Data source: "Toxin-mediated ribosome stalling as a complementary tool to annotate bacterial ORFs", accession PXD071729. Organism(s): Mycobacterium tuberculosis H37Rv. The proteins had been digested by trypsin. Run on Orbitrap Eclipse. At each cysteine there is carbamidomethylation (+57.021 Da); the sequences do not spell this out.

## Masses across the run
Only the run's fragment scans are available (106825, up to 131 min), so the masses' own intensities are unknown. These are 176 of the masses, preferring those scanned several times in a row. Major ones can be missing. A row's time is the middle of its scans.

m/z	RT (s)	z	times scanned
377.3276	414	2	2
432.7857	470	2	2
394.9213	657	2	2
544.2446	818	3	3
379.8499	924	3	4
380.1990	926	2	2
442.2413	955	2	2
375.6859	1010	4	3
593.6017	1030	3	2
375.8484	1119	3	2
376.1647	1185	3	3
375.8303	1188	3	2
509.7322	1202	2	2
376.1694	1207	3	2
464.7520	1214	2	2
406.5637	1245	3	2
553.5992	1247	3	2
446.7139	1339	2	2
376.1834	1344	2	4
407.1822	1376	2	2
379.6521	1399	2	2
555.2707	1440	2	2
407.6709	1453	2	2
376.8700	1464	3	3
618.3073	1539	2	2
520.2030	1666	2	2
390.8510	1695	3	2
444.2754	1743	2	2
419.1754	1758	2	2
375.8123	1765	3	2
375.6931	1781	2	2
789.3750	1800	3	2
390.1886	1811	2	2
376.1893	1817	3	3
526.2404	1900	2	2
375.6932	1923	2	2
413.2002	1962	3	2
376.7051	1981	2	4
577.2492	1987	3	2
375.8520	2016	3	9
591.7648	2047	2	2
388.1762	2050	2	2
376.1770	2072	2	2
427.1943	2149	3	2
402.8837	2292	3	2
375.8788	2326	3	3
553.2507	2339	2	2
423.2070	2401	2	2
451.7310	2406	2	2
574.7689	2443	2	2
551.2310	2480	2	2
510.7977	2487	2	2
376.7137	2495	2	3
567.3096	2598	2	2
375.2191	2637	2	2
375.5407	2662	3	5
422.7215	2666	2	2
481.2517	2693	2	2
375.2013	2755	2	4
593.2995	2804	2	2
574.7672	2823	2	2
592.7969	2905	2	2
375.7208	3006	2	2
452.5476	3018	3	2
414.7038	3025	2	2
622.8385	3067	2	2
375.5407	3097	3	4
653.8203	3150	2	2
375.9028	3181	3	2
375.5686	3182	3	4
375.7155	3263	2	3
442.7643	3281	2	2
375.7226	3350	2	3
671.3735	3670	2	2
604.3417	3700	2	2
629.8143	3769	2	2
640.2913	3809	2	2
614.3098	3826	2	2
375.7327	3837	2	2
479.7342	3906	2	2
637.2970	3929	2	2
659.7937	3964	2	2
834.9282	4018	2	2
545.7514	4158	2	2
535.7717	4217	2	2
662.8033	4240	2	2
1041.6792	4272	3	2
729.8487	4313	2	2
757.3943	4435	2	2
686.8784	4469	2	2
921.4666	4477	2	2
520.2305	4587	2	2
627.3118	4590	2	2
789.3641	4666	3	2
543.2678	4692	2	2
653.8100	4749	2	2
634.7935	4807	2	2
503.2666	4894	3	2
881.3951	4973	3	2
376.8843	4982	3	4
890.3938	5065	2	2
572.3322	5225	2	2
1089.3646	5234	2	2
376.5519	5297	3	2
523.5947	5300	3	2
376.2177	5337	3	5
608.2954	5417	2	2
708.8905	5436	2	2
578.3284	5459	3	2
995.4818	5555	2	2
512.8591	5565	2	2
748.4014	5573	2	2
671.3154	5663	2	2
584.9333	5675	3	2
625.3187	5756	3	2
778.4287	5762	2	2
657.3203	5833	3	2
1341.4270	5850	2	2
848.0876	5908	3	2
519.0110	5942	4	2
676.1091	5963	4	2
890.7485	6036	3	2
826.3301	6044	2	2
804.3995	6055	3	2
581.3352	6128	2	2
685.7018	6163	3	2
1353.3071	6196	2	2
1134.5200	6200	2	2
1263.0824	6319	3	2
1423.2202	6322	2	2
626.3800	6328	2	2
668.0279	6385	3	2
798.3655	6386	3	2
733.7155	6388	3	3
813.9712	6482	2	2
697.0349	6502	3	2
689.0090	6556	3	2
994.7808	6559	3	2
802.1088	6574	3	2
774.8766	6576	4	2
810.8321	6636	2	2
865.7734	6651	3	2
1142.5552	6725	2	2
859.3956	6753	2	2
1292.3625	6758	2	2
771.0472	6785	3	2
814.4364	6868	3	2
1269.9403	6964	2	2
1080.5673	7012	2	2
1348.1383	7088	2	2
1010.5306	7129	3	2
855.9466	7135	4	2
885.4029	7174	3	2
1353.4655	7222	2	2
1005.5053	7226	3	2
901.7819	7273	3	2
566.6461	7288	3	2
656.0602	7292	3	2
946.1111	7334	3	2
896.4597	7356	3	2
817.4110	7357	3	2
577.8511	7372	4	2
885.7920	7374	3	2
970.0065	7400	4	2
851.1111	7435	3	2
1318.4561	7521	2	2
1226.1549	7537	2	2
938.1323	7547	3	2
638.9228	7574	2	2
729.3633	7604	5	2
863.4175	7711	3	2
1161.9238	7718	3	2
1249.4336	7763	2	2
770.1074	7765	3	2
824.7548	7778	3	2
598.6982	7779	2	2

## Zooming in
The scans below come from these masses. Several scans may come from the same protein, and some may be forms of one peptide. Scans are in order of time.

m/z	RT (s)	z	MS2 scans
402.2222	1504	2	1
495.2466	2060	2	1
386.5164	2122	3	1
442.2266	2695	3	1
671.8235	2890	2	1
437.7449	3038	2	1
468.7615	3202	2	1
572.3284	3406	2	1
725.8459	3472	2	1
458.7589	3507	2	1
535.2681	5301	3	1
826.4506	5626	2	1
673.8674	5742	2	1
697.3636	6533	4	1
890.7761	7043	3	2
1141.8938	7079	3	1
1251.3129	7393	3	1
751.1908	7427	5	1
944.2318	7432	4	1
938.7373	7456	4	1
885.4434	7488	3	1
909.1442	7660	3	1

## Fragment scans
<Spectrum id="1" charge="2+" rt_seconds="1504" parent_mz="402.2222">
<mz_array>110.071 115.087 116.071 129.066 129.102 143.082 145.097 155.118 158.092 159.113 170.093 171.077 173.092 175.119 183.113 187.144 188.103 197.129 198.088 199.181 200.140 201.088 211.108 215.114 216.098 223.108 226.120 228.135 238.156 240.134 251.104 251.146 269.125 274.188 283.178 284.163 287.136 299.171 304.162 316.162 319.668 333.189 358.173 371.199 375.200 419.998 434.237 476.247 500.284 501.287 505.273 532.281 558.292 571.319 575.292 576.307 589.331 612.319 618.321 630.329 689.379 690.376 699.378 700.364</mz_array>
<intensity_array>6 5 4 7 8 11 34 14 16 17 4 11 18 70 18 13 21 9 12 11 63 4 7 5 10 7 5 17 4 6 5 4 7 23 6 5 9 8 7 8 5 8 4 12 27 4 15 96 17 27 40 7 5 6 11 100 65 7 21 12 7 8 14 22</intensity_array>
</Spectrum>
Likeliest peptide: NLAATTGR
Chance of being right: 99%
Close rivals: none in contention
Source protein: Possible transcriptional regulatory protein (Rv1473A, L7N691)
What each peak is:
158.09: y1-NH3+
175.12: y1+
200.14: a2+
211.11: b2-NH3+
215.11: y2-NH3+
228.14: b2+
299.17: b3+
316.16: y3-NH3+
333.19: y3+
434.24: y4+
505.27: y5+
576.31: y6+

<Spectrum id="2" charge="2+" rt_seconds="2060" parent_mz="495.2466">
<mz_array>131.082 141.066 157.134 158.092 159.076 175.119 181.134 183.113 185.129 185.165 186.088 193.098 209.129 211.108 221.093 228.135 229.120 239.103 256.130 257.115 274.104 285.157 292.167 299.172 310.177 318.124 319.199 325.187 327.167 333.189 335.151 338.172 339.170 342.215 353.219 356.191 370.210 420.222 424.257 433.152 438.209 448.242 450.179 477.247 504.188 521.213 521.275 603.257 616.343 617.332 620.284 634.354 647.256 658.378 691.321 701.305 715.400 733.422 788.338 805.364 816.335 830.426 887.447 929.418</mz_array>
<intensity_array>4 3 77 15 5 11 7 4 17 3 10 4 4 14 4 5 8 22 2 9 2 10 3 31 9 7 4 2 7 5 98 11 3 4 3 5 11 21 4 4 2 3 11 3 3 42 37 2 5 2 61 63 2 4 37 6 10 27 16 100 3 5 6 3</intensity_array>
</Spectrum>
Likeliest peptide: AINAVADCR
Chance of being right: 99%
Close rivals: none in contention
Source protein: Possible enoyl-CoA hydratase EchA21 (Enoyl hydrase) (Unsaturated acyl-CoA hydratase) (Crotonase) (echA21, P75019)
What each peak is:
157.13: a2+
158.09: y1-NH3+
175.12: y1+
185.13: b2+
186.09: int NA
228.14: int IN
285.16: int NAV
299.17: b3+
318.12: y2-NH3+
335.15: y2+
342.22: a4+
356.19: int NAVA
370.21: b4+
433.15: y3-NH3+
450.18: y3+
504.19: y4-NH3+
521.21: y4+
603.26: y5-NH3+
620.28: y5+
691.32: y6+
788.34: y7-NH3+
805.36: y7+
Probably co-isolated: TGDGPLEATK (2+), giving b2+ 159.08, b3+ 274.10, y3+ 319.20, y4+ 448.24, y6+ 658.38, y7+ 715.40, y8+ 830.43, y9+ 887.45

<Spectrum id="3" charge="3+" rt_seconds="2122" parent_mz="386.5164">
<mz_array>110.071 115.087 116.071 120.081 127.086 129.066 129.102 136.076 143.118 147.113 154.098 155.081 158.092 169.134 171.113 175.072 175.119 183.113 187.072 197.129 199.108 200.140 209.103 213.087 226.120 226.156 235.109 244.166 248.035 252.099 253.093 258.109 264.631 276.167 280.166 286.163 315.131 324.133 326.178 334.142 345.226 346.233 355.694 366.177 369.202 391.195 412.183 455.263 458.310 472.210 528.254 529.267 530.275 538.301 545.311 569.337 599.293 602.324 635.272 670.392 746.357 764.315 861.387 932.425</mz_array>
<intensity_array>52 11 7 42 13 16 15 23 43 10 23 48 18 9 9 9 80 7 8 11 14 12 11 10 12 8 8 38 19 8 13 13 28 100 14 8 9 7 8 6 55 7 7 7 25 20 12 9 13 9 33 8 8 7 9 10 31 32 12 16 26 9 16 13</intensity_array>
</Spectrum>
Likeliest peptide: PGAADFAHDTR
Chance of being right: 90%
Close rivals: none in contention
What each peak is:
110.07: imm(H)
120.08: imm(F)
127.09: a2+
129.07: int GA
155.08: b2+
158.09: y1-NH3+
175.12: y1+
187.07: int AD
209.10: int AH
226.12: b3+
253.09: int HD
258.11: int AAD
264.63: y4++
276.17: y2+
315.13: int GAAD
324.13: int AHD
334.14: int ADF
391.20: y3+
412.18: b5+
528.25: y4+
599.29: y5+
746.36: y6+
861.39: y7+
932.43: y8+

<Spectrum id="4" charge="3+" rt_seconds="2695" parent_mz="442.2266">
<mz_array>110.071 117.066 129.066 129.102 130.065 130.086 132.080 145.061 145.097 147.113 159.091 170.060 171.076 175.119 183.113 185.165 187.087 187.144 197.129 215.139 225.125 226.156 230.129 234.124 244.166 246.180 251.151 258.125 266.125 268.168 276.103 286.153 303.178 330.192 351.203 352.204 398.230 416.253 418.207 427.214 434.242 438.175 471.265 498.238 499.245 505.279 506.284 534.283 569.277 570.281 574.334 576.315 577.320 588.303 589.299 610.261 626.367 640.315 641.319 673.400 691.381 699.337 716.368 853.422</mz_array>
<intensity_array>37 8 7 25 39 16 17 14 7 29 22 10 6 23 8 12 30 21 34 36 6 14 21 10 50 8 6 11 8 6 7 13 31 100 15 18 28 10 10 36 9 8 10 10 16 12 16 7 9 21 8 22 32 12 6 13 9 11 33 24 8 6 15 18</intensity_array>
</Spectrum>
Likeliest peptide: AWTIHQGDTAPK
Chance of being right: 99%
Close rivals: none in contention
Source protein: Ribosome-binding ATPase YchF (ychF, O53459)
What each peak is:
110.07: imm(H)
129.10: y1-H2O+
130.09: y1-NH3+
147.11: y1+
159.09: imm(W)
226.16: y2-H2O+
230.13: a2+
244.17: y2+
258.13: b2+
416.25: y4+
418.21: y8-H2O++
427.21: y8++
438.18: int HQGD
534.28: y10++
588.30: y6+
699.34: y7-NH3+
716.37: y7+
853.42: y8+
Probably co-isolated: ELAAM[Oxidation]GFK (2+), giving y3+ 351.20, y4+ 498.24, y5+ 569.28, y6+ 640.32

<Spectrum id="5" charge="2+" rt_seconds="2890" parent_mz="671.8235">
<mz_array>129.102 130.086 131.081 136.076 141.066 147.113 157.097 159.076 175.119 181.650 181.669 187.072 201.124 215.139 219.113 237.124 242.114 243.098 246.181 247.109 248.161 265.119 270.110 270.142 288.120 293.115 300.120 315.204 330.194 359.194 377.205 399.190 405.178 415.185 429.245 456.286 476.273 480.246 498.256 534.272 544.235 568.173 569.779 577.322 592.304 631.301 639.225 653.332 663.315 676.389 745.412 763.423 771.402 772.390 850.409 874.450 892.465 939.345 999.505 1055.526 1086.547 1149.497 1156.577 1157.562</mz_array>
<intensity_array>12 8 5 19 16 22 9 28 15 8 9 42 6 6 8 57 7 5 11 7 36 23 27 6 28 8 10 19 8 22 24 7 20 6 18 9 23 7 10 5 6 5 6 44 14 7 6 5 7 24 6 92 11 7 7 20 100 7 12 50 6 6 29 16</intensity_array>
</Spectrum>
Likeliest peptide: GETYESVTVETK
Chance of being right: 99%
Close rivals: none in contention
Source protein: Possible enoyl-CoA hydratase EchA21 (Enoyl hydrase) (Unsaturated acyl-CoA hydratase) (Crotonase) (echA21, P75019)
What each peak is:
129.10: y1-H2O+
130.09: y1-NH3+
136.08: imm(Y)
147.11: y1+
159.08: a2+
187.07: b2+
201.12: int VT
237.12: int TY-CO
247.11: int TY-H2O
248.16: y2+
265.12: int TY
270.11: b3-H2O+
288.12: b3+
293.12: int YE
359.19: y3-H2O+
377.21: y3+
476.27: y4+
577.32: y5+
663.32: p-NH3++
676.39: y6+
745.41: y7-H2O+
763.42: y7+
874.45: y8-H2O+
892.47: y8+
1055.53: y9+
1156.58: y10+

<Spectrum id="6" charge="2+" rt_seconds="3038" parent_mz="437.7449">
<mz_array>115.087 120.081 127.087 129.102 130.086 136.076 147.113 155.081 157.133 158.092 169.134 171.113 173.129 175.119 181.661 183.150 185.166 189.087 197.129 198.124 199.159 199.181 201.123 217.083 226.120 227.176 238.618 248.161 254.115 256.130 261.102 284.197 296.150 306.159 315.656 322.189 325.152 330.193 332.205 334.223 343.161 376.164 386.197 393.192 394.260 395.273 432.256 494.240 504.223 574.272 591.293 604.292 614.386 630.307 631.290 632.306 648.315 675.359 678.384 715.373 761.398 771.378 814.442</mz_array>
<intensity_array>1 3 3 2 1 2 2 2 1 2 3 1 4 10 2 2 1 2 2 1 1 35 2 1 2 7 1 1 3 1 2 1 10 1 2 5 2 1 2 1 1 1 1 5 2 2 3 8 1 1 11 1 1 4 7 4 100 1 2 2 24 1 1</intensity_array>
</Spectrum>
Likeliest peptide: ILGPTSMR
Chance of being right: 99%
Close rivals: none in contention
Source protein: Probable cysteine desulfurase (csd, P9WQ69)
What each peak is:
127.09: int GP-CO
155.08: int GP
158.09: y1-NH3+
171.11: int LG
175.12: y1+
189.09: int TS
199.18: a2+
227.18: b2+
238.62: y4-H2O++
256.13: int GPT
284.20: b3+
296.15: y5++
306.16: y2+
315.66: y6-H2O++
343.16: int GPTS
376.16: y3-NH3+
393.19: y3+
494.24: y4+
574.27: y5-NH3+
591.29: y5+
630.31: y6-H2O+
631.29: y6-NH3+
648.32: y6+
761.40: y7+

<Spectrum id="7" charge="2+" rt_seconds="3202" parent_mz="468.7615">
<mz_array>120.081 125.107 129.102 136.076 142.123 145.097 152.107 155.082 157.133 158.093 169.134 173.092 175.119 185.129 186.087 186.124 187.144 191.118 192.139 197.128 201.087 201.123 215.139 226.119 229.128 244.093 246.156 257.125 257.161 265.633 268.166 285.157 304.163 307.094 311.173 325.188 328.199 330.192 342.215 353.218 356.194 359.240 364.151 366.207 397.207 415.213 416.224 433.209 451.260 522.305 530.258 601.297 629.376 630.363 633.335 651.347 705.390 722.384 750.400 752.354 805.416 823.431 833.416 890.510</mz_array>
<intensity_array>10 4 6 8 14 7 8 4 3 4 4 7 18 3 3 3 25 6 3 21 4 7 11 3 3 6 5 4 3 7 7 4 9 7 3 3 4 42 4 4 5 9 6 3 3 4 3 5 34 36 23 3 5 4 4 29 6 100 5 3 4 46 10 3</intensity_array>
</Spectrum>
Likeliest peptide: LTAEYLAR
Chance of being right: 99%
Close rivals: none in contention
Source protein: Putative trans-acting enoyl reductase Rv2449c (Rv2449c, O53176)
What each peak is:
136.08: imm(Y)
145.10: int TA-CO
155.08: int TA-H2O
157.13: int LA-CO
158.09: y1-NH3+
173.09: int TA
175.12: y1+
185.13: int LA
187.14: a2+
197.13: b2-H2O+
201.09: int AE
215.14: b2+
229.13: y2-NH3+
246.16: y2+
268.17: b3-H2O+
342.22: y3-NH3+
359.24: y3+
364.15: int AEY
397.21: b4-H2O+
522.31: y4+
633.34: y5-H2O+
651.35: y5+
722.38: y6+
805.42: y7-H2O+
823.43: y7+

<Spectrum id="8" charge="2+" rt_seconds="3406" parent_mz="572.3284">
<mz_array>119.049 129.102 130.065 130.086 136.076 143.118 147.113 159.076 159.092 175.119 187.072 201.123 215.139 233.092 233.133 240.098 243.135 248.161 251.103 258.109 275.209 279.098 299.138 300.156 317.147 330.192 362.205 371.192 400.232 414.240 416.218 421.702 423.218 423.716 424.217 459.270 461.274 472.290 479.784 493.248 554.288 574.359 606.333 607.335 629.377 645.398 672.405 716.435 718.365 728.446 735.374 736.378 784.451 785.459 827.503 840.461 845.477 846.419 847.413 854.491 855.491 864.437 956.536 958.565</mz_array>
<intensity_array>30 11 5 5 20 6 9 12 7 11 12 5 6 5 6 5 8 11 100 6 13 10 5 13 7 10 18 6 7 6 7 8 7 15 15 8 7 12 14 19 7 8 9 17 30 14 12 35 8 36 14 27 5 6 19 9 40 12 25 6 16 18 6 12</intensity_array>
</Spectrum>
Likeliest peptide: TSQVVGLAAAAR
Chance of being right: 90%
Close rivals: none in contention
Source protein: Probable cysteine desulfurase (csd, P9WQ69)
What each peak is:
175.12: y1+
299.14: b3-H2O+
317.15: b3+
416.22: b4+
459.27: y5+
629.38: y7+
728.45: y8+
Probably co-isolated: DALEAALADKK (2+), giving y1+ 147.11, b2+ 187.07, y2+ 275.21, b3+ 300.16, y4+ 461.27, y5+ 574.36, y6+ 645.40, y7+ 716.44, y8+ 845.48, y9+ 958.57

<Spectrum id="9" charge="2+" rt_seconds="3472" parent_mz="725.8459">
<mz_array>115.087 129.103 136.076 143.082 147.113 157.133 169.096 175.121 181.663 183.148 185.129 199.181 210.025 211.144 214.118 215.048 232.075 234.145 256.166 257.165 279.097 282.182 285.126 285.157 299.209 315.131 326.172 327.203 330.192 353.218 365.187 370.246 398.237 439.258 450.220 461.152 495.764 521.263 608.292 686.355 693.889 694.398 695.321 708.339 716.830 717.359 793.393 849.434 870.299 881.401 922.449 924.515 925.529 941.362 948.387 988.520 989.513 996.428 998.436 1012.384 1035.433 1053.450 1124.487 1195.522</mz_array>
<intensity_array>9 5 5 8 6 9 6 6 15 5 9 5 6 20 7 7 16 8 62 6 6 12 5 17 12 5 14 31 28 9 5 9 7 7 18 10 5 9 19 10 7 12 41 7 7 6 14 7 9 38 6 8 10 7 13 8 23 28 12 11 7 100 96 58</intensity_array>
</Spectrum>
Likeliest peptide: AALAAGDWSSASESK
Chance of being right: 99%
Close rivals: none in contention
Source protein: NAD-capped RNA hydrolase NudC (nudC, P9WIX5)
What each peak is:
115.09: a2+
129.10: y1-H2O+
143.08: b2+
147.11: y1+
157.13: int AL-CO
185.13: int AL
234.15: y2+
256.17: b3+
299.21: a4+
315.13: int AAGD
327.20: b4+
370.25: a5+
398.24: b5+
450.22: y4+
521.26: y5+
608.29: y6+
695.32: y7+
881.40: y8+
996.43: y9+
1035.43: y10-H2O+
1053.45: y10+
1124.49: y11+
1195.52: y12+

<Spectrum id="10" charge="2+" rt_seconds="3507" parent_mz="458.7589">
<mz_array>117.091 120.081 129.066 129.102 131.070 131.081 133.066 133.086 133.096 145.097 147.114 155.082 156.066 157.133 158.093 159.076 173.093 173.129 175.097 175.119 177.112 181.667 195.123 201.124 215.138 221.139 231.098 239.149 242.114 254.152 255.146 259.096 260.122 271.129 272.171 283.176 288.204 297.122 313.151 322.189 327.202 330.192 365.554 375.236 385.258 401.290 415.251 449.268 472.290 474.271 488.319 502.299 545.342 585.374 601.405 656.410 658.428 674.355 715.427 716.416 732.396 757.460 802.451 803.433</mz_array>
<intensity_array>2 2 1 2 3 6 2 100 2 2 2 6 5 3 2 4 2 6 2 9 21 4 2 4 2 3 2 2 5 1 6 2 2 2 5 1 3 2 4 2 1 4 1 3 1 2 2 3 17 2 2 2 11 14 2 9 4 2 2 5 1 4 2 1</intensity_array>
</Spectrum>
Likeliest peptide: EEIGLTVR
Chance of being right: 90%
Close rivals: none in contention
Source protein: NAD-capped RNA hydrolase NudC (nudC, P9WIX5)
What each peak is:
158.09: y1-NH3+
175.12: y1+
231.10: a2+
259.10: b2+
375.24: y3+
488.32: y4+
545.34: y5+
658.43: y6+
Probably co-isolated: SATAISIPR (2+), giving b2+ 159.08, y2+ 272.17, y3+ 385.26, y4+ 472.29, y5+ 585.37, y6+ 656.41, y7+ 757.46

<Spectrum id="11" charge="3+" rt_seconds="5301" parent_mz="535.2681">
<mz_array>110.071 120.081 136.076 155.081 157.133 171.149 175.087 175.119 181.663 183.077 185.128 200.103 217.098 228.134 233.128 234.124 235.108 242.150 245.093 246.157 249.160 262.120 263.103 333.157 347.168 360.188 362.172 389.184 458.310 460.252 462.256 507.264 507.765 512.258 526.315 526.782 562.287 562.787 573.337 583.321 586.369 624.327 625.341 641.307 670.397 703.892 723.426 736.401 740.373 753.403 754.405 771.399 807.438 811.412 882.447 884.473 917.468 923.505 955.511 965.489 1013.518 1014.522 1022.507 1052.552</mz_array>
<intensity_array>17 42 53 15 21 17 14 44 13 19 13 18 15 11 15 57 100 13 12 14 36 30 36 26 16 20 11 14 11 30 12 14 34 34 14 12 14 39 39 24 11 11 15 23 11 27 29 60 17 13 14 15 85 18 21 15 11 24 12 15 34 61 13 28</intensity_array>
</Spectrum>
Likeliest peptide: YLGAIGM[Oxidation]AAVEAHER
Chance of being right: 90%
Close rivals: none in contention
Source protein: Probable cysteine desulfurase (csd, P9WQ69)
What each peak is:
110.07: imm(H)
136.08: imm(Y)
175.12: y1+
249.16: a2+
362.17: y6-NH3++
512.26: y4+
641.31: y5+
740.37: y6+
811.41: y7+
882.45: y8+
965.49: y9-CH4SO+
1022.51: y10-CH4SO+
Probably co-isolated: NFAYLIGDR (2+), giving b2+ 262.12, b3+ 333.16, y3+ 347.17, y4+ 460.25, y5+ 573.34, y6+ 736.40, y7+ 807.44

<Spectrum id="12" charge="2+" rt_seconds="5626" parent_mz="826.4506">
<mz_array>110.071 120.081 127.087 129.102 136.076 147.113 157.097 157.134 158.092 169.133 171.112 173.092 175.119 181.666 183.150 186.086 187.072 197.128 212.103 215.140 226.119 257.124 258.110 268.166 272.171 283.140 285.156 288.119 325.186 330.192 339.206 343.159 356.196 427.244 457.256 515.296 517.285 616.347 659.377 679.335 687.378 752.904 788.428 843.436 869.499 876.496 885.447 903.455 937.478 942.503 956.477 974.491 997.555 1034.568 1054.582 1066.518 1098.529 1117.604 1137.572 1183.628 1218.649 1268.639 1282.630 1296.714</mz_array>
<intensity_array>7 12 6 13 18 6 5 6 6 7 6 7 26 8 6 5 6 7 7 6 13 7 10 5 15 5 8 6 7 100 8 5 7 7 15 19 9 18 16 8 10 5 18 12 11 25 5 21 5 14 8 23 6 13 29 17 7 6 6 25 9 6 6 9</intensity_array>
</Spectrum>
Likeliest peptide: VGQALEGGAGPVVGVWR
Chance of being right: 99%
Close rivals: none in contention
Source protein: Fido domain-containing protein (Rv3662c, I6YCP7)
What each peak is:
129.10: a2+
157.10: b2+
158.09: y1-NH3+
175.12: y1+
186.09: int GGA
226.12: int AGP
257.12: int GQA
283.14: int GAGP
285.16: b3+
325.19: int AGPV
356.20: b4+
517.29: y4+
616.35: y5+
869.50: y8+
937.48: b11+
997.56: y10+
1054.58: y11+
1117.60: b13-H2O+
1183.63: y12+
1296.71: y13+
Probably co-isolated: APVAAGVYNVYTGELADTATPTAAR (3+), giving b3+ 268.17, b4+ 339.21, y5+ 515.30, y7+ 687.38, y8+ 788.43, b9+ 843.44, y9+ 903.46, b10+ 942.50, y10+ 974.49

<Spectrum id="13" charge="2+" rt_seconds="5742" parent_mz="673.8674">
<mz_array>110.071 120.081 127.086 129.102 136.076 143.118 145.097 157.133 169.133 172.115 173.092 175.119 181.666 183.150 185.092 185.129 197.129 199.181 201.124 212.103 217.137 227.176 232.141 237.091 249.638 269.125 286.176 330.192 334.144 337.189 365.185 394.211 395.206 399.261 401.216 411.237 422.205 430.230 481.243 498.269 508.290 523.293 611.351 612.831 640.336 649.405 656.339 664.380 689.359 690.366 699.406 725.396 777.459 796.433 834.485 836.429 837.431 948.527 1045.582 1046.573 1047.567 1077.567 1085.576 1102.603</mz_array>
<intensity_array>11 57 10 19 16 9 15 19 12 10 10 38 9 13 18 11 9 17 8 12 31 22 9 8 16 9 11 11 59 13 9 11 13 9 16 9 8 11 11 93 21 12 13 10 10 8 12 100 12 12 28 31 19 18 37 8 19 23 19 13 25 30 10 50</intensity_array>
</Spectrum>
Likeliest peptide: MLGPNGIGVLYGR
Chance of being right: 99%
Close rivals: none in contention
Source protein: Probable cysteine desulfurase (csd, P9WQ69)
What each peak is:
136.08: imm(Y)
175.12: y1+
217.14: a2+
232.14: y2+
269.13: int GPN
395.21: y3+
508.29: y4+
523.29: y10++
664.38: y6+
777.46: y7+
834.49: y8+
948.53: y9+
1045.58: y10+
1085.58: y11-NH3+
1102.60: y11+
Probably co-isolated: TAIIIHAGADNFANIPPER (3+), giving b2+ 173.09, b3+ 286.18, b4+ 399.26, y3+ 401.22, y4+ 498.27, y5+ 611.35, b6+ 649.41, y6+ 725.40, y7+ 796.43, b11+ 1077.57

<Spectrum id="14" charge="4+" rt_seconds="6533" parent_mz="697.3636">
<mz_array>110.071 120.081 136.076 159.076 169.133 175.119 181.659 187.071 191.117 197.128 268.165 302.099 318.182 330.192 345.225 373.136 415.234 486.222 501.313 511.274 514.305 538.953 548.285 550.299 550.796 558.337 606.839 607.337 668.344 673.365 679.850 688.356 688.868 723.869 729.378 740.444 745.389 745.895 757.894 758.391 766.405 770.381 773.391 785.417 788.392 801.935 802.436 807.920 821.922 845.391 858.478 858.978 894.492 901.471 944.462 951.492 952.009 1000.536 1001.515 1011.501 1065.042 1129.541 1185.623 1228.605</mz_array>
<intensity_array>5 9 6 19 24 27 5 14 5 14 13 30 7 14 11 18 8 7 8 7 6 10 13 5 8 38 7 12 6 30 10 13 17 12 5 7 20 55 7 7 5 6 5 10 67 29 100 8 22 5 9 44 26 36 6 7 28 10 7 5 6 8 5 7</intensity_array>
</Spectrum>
Likeliest peptide: GSPVAFVVEGVHAHDVGQVLDDGGVAVR
Chance of being right: 90%
Close rivals: none in contention
Source protein: Probable cysteine desulfurase (csd, P9WQ69)
What each peak is:
110.07: imm(H)
120.08: imm(F)
175.12: y1+
268.17: int PVA
318.18: int VAF
345.23: y3+
415.23: int PVAF
501.31: y5+
514.31: int PVAFV
558.34: y6+
673.37: y7+
770.38: y8-H2O+
788.39: y8+
901.47: y9+
1000.54: y10+
1065.04: y21++
1185.62: y12+
Probably co-isolated: DADALLNYLASRPEVIGDR (3+), giving b2+ 187.07, b3+ 302.10, b4+ 373.14, b5+ 486.22, y7+ 785.42

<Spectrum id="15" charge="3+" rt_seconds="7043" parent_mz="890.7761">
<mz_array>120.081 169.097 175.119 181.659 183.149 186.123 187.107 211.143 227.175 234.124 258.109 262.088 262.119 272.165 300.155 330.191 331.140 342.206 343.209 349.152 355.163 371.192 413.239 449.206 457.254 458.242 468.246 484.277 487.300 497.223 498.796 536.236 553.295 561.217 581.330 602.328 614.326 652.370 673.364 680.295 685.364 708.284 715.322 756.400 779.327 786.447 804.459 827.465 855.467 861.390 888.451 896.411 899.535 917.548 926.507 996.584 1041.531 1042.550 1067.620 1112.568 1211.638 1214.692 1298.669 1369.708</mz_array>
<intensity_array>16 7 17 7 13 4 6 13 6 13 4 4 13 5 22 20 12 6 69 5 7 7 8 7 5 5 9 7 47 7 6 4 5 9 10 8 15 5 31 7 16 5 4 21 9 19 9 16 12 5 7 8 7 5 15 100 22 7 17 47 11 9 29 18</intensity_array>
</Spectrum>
Likeliest peptide: NFSYGLDVPAMGGM[Oxidation]FAPLIADGALAR
Chance of being right: 45%
Close rivals: NFSYGLDVPAM[Oxidation]GGMFAPLIADGALAR - 40%
Source protein: Possible enoyl-CoA hydratase EchA21 (Enoyl hydrase) (Unsaturated acyl-CoA hydratase) (Crotonase) (echA21, P75019)
What each peak is (first sequence):
120.08: imm(F)
175.12: y1+
234.12: a2+
262.09: int GGM[Oxidation]
262.12: b2+
300.16: int IAD
331.14: b3-H2O+
349.15: b3+
413.24: int LIAD
449.21: int YGLD
487.30: y5+
498.80: y10++
561.22: int PAMGGM[Oxidation]
602.33: y6+
673.36: y7+
786.45: y8+
896.41: b8+
899.54: y9+
996.58: y10+
1067.62: y11+
1214.69: y12+

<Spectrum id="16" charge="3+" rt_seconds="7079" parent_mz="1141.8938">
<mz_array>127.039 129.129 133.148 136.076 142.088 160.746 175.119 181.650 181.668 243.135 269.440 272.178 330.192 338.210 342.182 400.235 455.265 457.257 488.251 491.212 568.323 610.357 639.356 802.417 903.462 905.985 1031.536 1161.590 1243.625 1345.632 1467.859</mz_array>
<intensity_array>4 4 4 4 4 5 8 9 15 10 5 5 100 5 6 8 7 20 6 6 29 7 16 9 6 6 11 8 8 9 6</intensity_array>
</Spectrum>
Likeliest peptide: ELLAQMPPFLTGGSMIETVTM[Oxidation]EGATYAPAPQR
Chance of being right: 45%
Close rivals: ELLAQM[Oxidation]PPFLTGGSMIETVTMEGATYAPAPQR - 25%; ELLAQMPPFLTGGSM[Oxidation]IETVTMEGATYAPAPQR - 15%
Source protein: Probable cysteine desulfurase (csd, P9WQ69)
What each peak is (first sequence):
136.08: imm(Y)
175.12: y1+
243.14: b2+
338.21: b3-H2O+
342.18: int PPF
400.24: y3+
455.27: int PPFL
568.32: y5+
639.36: y6+
802.42: y7+
903.46: y8+
1031.54: y10+

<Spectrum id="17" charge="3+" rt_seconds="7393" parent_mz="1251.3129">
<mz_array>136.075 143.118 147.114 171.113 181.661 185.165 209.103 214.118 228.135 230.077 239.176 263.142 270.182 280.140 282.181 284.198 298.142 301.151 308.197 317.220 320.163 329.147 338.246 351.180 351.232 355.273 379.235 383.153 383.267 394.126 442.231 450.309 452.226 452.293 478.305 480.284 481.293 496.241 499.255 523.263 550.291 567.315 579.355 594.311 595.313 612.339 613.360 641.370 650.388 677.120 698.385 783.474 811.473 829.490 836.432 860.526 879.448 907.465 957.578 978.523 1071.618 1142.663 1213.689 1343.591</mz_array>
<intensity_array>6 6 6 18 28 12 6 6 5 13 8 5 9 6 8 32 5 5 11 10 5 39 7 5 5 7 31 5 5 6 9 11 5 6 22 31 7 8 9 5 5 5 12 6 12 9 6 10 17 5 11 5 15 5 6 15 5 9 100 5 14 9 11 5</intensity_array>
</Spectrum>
Likeliest peptide: IGLVNDVYDDADQTLAAAHATAAEIAANPPLAVYGIK
Chance of being right: 90%
Close rivals: none in contention
Source protein: Possible enoyl-CoA hydratase EchA21 (Enoyl hydrase) (Unsaturated acyl-CoA hydratase) (Crotonase) (echA21, P75019)
What each peak is:
136.08: imm(Y)
143.12: a2+
147.11: y1+
171.11: b2+
209.10: int AH
214.12: int VN
230.08: int ND
263.14: int VY
270.18: int GLV
280.14: int AAH
282.18: int PLA
284.20: b3+
308.20: int PPL
317.22: y3+
320.16: int VYG
329.15: int VND
351.18: int AAAH
355.27: a4+
379.24: int PPLA
383.27: b4+
394.13: int YDD
442.23: int LVND
478.31: int PPLAV
480.28: y4+
579.36: y5+
595.31: b6-NH3+
612.34: b6+
641.37: int PPLAVY
650.39: y6+
860.53: y8+
957.58: y9+
1071.62: y10+
1142.66: y11+
1213.69: y12+

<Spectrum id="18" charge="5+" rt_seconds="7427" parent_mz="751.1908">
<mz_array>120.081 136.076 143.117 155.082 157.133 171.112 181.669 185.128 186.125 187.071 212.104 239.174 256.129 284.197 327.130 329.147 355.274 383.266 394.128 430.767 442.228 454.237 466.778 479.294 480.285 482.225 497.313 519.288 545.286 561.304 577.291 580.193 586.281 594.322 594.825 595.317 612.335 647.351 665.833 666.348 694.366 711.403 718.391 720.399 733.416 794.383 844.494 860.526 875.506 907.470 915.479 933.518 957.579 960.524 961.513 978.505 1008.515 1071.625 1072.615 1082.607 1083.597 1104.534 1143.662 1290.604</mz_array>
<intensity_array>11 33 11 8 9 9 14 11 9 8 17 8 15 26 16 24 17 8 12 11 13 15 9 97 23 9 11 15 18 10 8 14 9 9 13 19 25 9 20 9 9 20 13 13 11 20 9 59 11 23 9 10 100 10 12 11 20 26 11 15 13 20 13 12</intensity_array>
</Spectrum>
Same neutral mass as scan 17, in a different charge state. The peaks in common include scan 17's b2+, b3+, b4+, b6+, y4+, y8+, y9+ and y10+.
Likeliest peptide: IGLVNDVYDDADQTLAAAHATAAEIAANPPLAVYGIK
Chance of being right: 90%
Close rivals: none in contention
Source protein: Possible enoyl-CoA hydratase EchA21 (Enoyl hydrase) (Unsaturated acyl-CoA hydratase) (Crotonase) (echA21, P75019)
What each peak is:
136.08: imm(Y)
143.12: a2+
157.13: int LA-CO
171.11: b2+
185.13: int LA
187.07: int DA
212.10: int NP
284.20: b3+
329.15: int VND
355.27: a4+
383.27: b4+
394.13: int YDD
430.77: y8++
442.23: int LVND
479.29: y9++
480.29: y4+
497.31: b5+
594.32: b6-H2O+
595.32: b6-NH3+
612.34: b6+
711.40: b7+
860.53: y8+
957.58: y9+
1071.63: y10+
1104.53: b10+
1290.60: b12+

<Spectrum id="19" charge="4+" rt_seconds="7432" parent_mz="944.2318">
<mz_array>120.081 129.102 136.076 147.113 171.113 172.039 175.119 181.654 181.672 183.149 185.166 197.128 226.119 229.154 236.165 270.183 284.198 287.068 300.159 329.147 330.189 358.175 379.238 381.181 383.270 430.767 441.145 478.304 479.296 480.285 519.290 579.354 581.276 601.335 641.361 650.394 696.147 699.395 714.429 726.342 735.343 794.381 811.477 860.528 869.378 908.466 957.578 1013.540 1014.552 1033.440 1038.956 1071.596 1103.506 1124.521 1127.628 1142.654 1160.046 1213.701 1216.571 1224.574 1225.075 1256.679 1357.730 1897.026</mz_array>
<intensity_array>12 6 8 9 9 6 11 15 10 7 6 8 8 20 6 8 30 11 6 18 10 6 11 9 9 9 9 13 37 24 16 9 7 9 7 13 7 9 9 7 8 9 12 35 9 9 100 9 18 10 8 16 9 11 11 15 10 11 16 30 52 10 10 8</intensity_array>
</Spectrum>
Likeliest peptide: IGLVNDVYDDADQTLAAAHATAAEIAANPPLAVYGIK + a sodium ion in place of a proton (+21.982 Da) (site open)
Chance of being right: 40%
Close rivals: none in contention
Source protein: Possible enoyl-CoA hydratase EchA21 (Enoyl hydrase) (Unsaturated acyl-CoA hydratase) (Crotonase) (echA21, P75019), if the peptide is right
What each peak is:
129.10: y1-H2O+
136.08: imm(Y)
147.11: y1+
171.11: b2+
270.18: int GLV
284.20: b3+
379.24: int PPLA
383.27: b4+
430.77: y8++
478.30: int PPLAV
479.30: y9++
480.29: y4+
579.35: y5+
601.34: int PLAVYG
650.39: y6+
860.53: y8+
957.58: y9+
1124.52: b22++
1142.65: y11+
1160.05: b23++
1213.70: y12+
1224.57: b24++
1225.08: b24++ 13C

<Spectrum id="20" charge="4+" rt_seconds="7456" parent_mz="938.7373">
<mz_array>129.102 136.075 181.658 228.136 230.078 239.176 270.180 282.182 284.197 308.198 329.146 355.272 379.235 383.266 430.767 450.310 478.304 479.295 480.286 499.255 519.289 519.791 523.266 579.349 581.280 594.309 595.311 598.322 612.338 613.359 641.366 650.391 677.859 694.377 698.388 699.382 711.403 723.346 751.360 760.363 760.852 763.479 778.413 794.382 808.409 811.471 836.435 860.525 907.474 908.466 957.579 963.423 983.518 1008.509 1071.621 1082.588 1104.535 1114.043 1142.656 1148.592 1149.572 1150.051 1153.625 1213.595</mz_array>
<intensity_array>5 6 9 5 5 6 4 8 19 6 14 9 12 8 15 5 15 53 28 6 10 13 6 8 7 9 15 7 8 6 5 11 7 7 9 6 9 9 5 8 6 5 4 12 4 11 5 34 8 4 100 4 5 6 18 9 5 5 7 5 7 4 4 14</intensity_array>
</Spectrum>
The same neutral mass as scan 18, in a different charge state and at about the same time. Recurring here: that scan's b7+, b10+, y4+, y8+, y8++, y9+, y9++ and y10+.
Likeliest peptide: IGLVNDVYDDADQTLAAAHATAAEIAANPPLAVYGIK
Chance of being right: 90%
Close rivals: none in contention
Source protein: Possible enoyl-CoA hydratase EchA21 (Enoyl hydrase) (Unsaturated acyl-CoA hydratase) (Crotonase) (echA21, P75019)
What each peak is:
129.10: y1-H2O+
136.08: imm(Y)
230.08: int ND
270.18: int GLV
282.18: int PLA
284.20: b3+
308.20: int PPL
329.15: int VND
355.27: a4+
379.24: int PPLA
383.27: b4+
430.77: y8++
478.30: int PPLAV
479.30: y9++
480.29: y4+
579.35: y5+
595.31: b6-NH3+
612.34: b6+
641.37: int PPLAVY
650.39: y6+
694.38: b7-NH3+
711.40: b7+
763.48: y7+
860.53: y8+
957.58: y9+
1071.62: y10+
1104.54: b10+
1142.66: y11+
1213.60: b24++

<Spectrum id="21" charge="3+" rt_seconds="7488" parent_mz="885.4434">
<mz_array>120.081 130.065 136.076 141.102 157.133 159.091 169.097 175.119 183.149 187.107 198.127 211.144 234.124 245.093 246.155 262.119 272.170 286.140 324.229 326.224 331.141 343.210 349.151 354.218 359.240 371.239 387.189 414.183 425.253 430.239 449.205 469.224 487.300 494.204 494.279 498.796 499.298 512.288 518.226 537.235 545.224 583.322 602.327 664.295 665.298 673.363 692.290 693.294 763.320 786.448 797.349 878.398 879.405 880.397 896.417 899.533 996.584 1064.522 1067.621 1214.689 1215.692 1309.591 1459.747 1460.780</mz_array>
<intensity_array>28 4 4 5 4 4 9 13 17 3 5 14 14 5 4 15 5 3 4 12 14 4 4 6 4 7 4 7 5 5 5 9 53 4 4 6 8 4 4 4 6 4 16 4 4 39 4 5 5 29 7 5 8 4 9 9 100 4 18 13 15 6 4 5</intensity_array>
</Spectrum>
Likeliest peptide: NFSYGLDVPAMGGMFAPLIADGALAR
Chance of being right: 99%
Close rivals: none in contention
Source protein: Possible enoyl-CoA hydratase EchA21 (Enoyl hydrase) (Unsaturated acyl-CoA hydratase) (Crotonase) (echA21, P75019)
What each peak is:
120.08: imm(F)
136.08: imm(Y)
141.10: int PA-CO
169.10: int PA
175.12: y1+
183.15: int PL-CO
211.14: int PL
234.12: a2+
245.09: b2-NH3+
246.16: y2+
262.12: b2+
286.14: int GLD
324.23: int PLI
331.14: b3-H2O+
349.15: b3+
359.24: y3+
414.18: int PAMGG
449.21: int YGLD
487.30: y5+
494.20: b4-H2O+
498.80: y10++
499.30: y10++ 13C
545.22: int PAMGGM
602.33: y6+
665.30: b6-NH3+
673.36: y7+
786.45: y8+
797.35: b7+
878.40: b8-H2O+
896.42: b8+
899.53: y9+
996.58: y10+
1067.62: y11+
1214.69: y12+
1215.69: y12+ 13C
1309.59: b13+

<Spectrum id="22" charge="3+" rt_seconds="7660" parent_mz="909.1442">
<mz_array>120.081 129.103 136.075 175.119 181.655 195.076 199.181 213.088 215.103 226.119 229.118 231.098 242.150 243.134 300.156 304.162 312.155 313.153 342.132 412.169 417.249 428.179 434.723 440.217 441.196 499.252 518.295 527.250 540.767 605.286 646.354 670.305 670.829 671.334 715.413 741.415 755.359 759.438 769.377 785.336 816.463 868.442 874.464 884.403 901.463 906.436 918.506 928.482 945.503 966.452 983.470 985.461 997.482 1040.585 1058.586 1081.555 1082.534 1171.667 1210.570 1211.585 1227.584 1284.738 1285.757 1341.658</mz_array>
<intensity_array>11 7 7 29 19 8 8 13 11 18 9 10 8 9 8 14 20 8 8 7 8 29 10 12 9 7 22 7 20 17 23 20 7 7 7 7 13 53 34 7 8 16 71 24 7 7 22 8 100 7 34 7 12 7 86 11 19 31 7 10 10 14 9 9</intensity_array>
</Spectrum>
Likeliest peptide: VDPQSDIEVVETELILADLQTLER
Chance of being right: 99%
Close rivals: none in contention
Source protein: Ribosome-binding ATPase YchF (ychF, O53459)
What each peak is:
175.12: y1+
213.09: int DP
215.10: b2+
226.12: int PQ
229.12: int DI
231.10: int ET
242.15: int LQ
243.13: int IE
300.16: int LAD
304.16: y2+
312.16: b3+
313.15: int PQS
417.25: y3+
428.18: int DPQS
440.22: b4+
499.25: a5+
518.30: y4+
527.25: b5+
646.35: y5+
670.31: int PQSDIE
755.36: b7+
759.44: y6+
874.46: y7+
884.40: b8+
928.48: y8-NH3+
945.50: y8+
966.45: b9-NH3+
983.47: b9+
1040.59: y9-H2O+
1058.59: y9+
1082.53: b10+
1171.67: y10+
1211.59: b11+

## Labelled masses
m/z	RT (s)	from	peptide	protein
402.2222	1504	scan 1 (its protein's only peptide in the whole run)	NLAATTGR	Possible transcriptional regulatory protein (L7N691) (rests on one peptide)
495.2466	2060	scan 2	AINAVADCR	echA21
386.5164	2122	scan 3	PGAADFAHDTR	-
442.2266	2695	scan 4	AWTIHQGDTAPK	ychF
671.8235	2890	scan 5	GETYESVTVETK	echA21
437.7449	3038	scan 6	ILGPTSMR	csd
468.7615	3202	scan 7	LTAEYLAR	Rv2449c
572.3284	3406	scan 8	TSQVVGLAAAAR	csd
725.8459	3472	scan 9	AALAAGDWSSASESK	nudC
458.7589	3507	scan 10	EEIGLTVR	nudC
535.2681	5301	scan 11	YLGAIGM[Oxidation]AAVEAHER	csd
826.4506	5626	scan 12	VGQALEGGAGPVVGVWR	Fido domain-containing protein (I6YCP7)
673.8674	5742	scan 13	MLGPNGIGVLYGR	csd
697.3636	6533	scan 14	GSPVAFVVEGVHAHDVGQVLDDGGVAVR	csd
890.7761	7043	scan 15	NFSYGLDVPAMGGM[Oxidation]FAPLIADGALAR (site uncertain)	echA21
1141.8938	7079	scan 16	ELLAQMPPFLTGGSMIETVTM[Oxidation]EGATYAPAPQR (site uncertain)	csd
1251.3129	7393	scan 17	IGLVNDVYDDADQTLAAAHATAAEIAANPPLAVYGIK	echA21
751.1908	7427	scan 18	IGLVNDVYDDADQTLAAAHATAAEIAANPPLAVYGIK	echA21
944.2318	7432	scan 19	IGLVNDVYDDADQTLAAAHATAAEIAANPPLAVYGIK, carrying a sodium ion in place of a proton (+21.982 Da) at an undetermined site (only a guess)	echA21, if the peptide is right
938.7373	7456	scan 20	IGLVNDVYDDADQTLAAAHATAAEIAANPPLAVYGIK	echA21
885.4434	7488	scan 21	NFSYGLDVPAMGGMFAPLIADGALAR	echA21
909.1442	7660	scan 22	VDPQSDIEVVETELILADLQTLER	ychF

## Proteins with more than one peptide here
- Scans 2, 5, 15, 17, 18, 20 and 21: 4 peptides of Possible enoyl-CoA hydratase EchA21 (Enoyl hydrase) (Unsaturated acyl-CoA hydratase) (Crotonase) (echA21, P75019). These scans cover residues 2-13, 62-87, 102-110 and 189-225 of its 274 residues. Scan 19 may belong here too.
- Scans 4 and 22: 2 peptides of Ribosome-binding ATPase YchF (ychF, O53459). These scans cover residues 119-142 and 286-297 of its 357 residues.
- Scans 6, 8, 11, 13, 14 and 16: 6 peptides of Probable cysteine desulfurase (csd, P9WQ69). These scans cover residues 234-246, 248-279, 287-313, 331-338 and 341-368 of its 417 residues.
- Scans 9 and 10: 2 peptides of NAD-capped RNA hydrolase NudC (nudC, P9WIX5). These scans cover residues 221-228 and 278-292 of its 313 residues.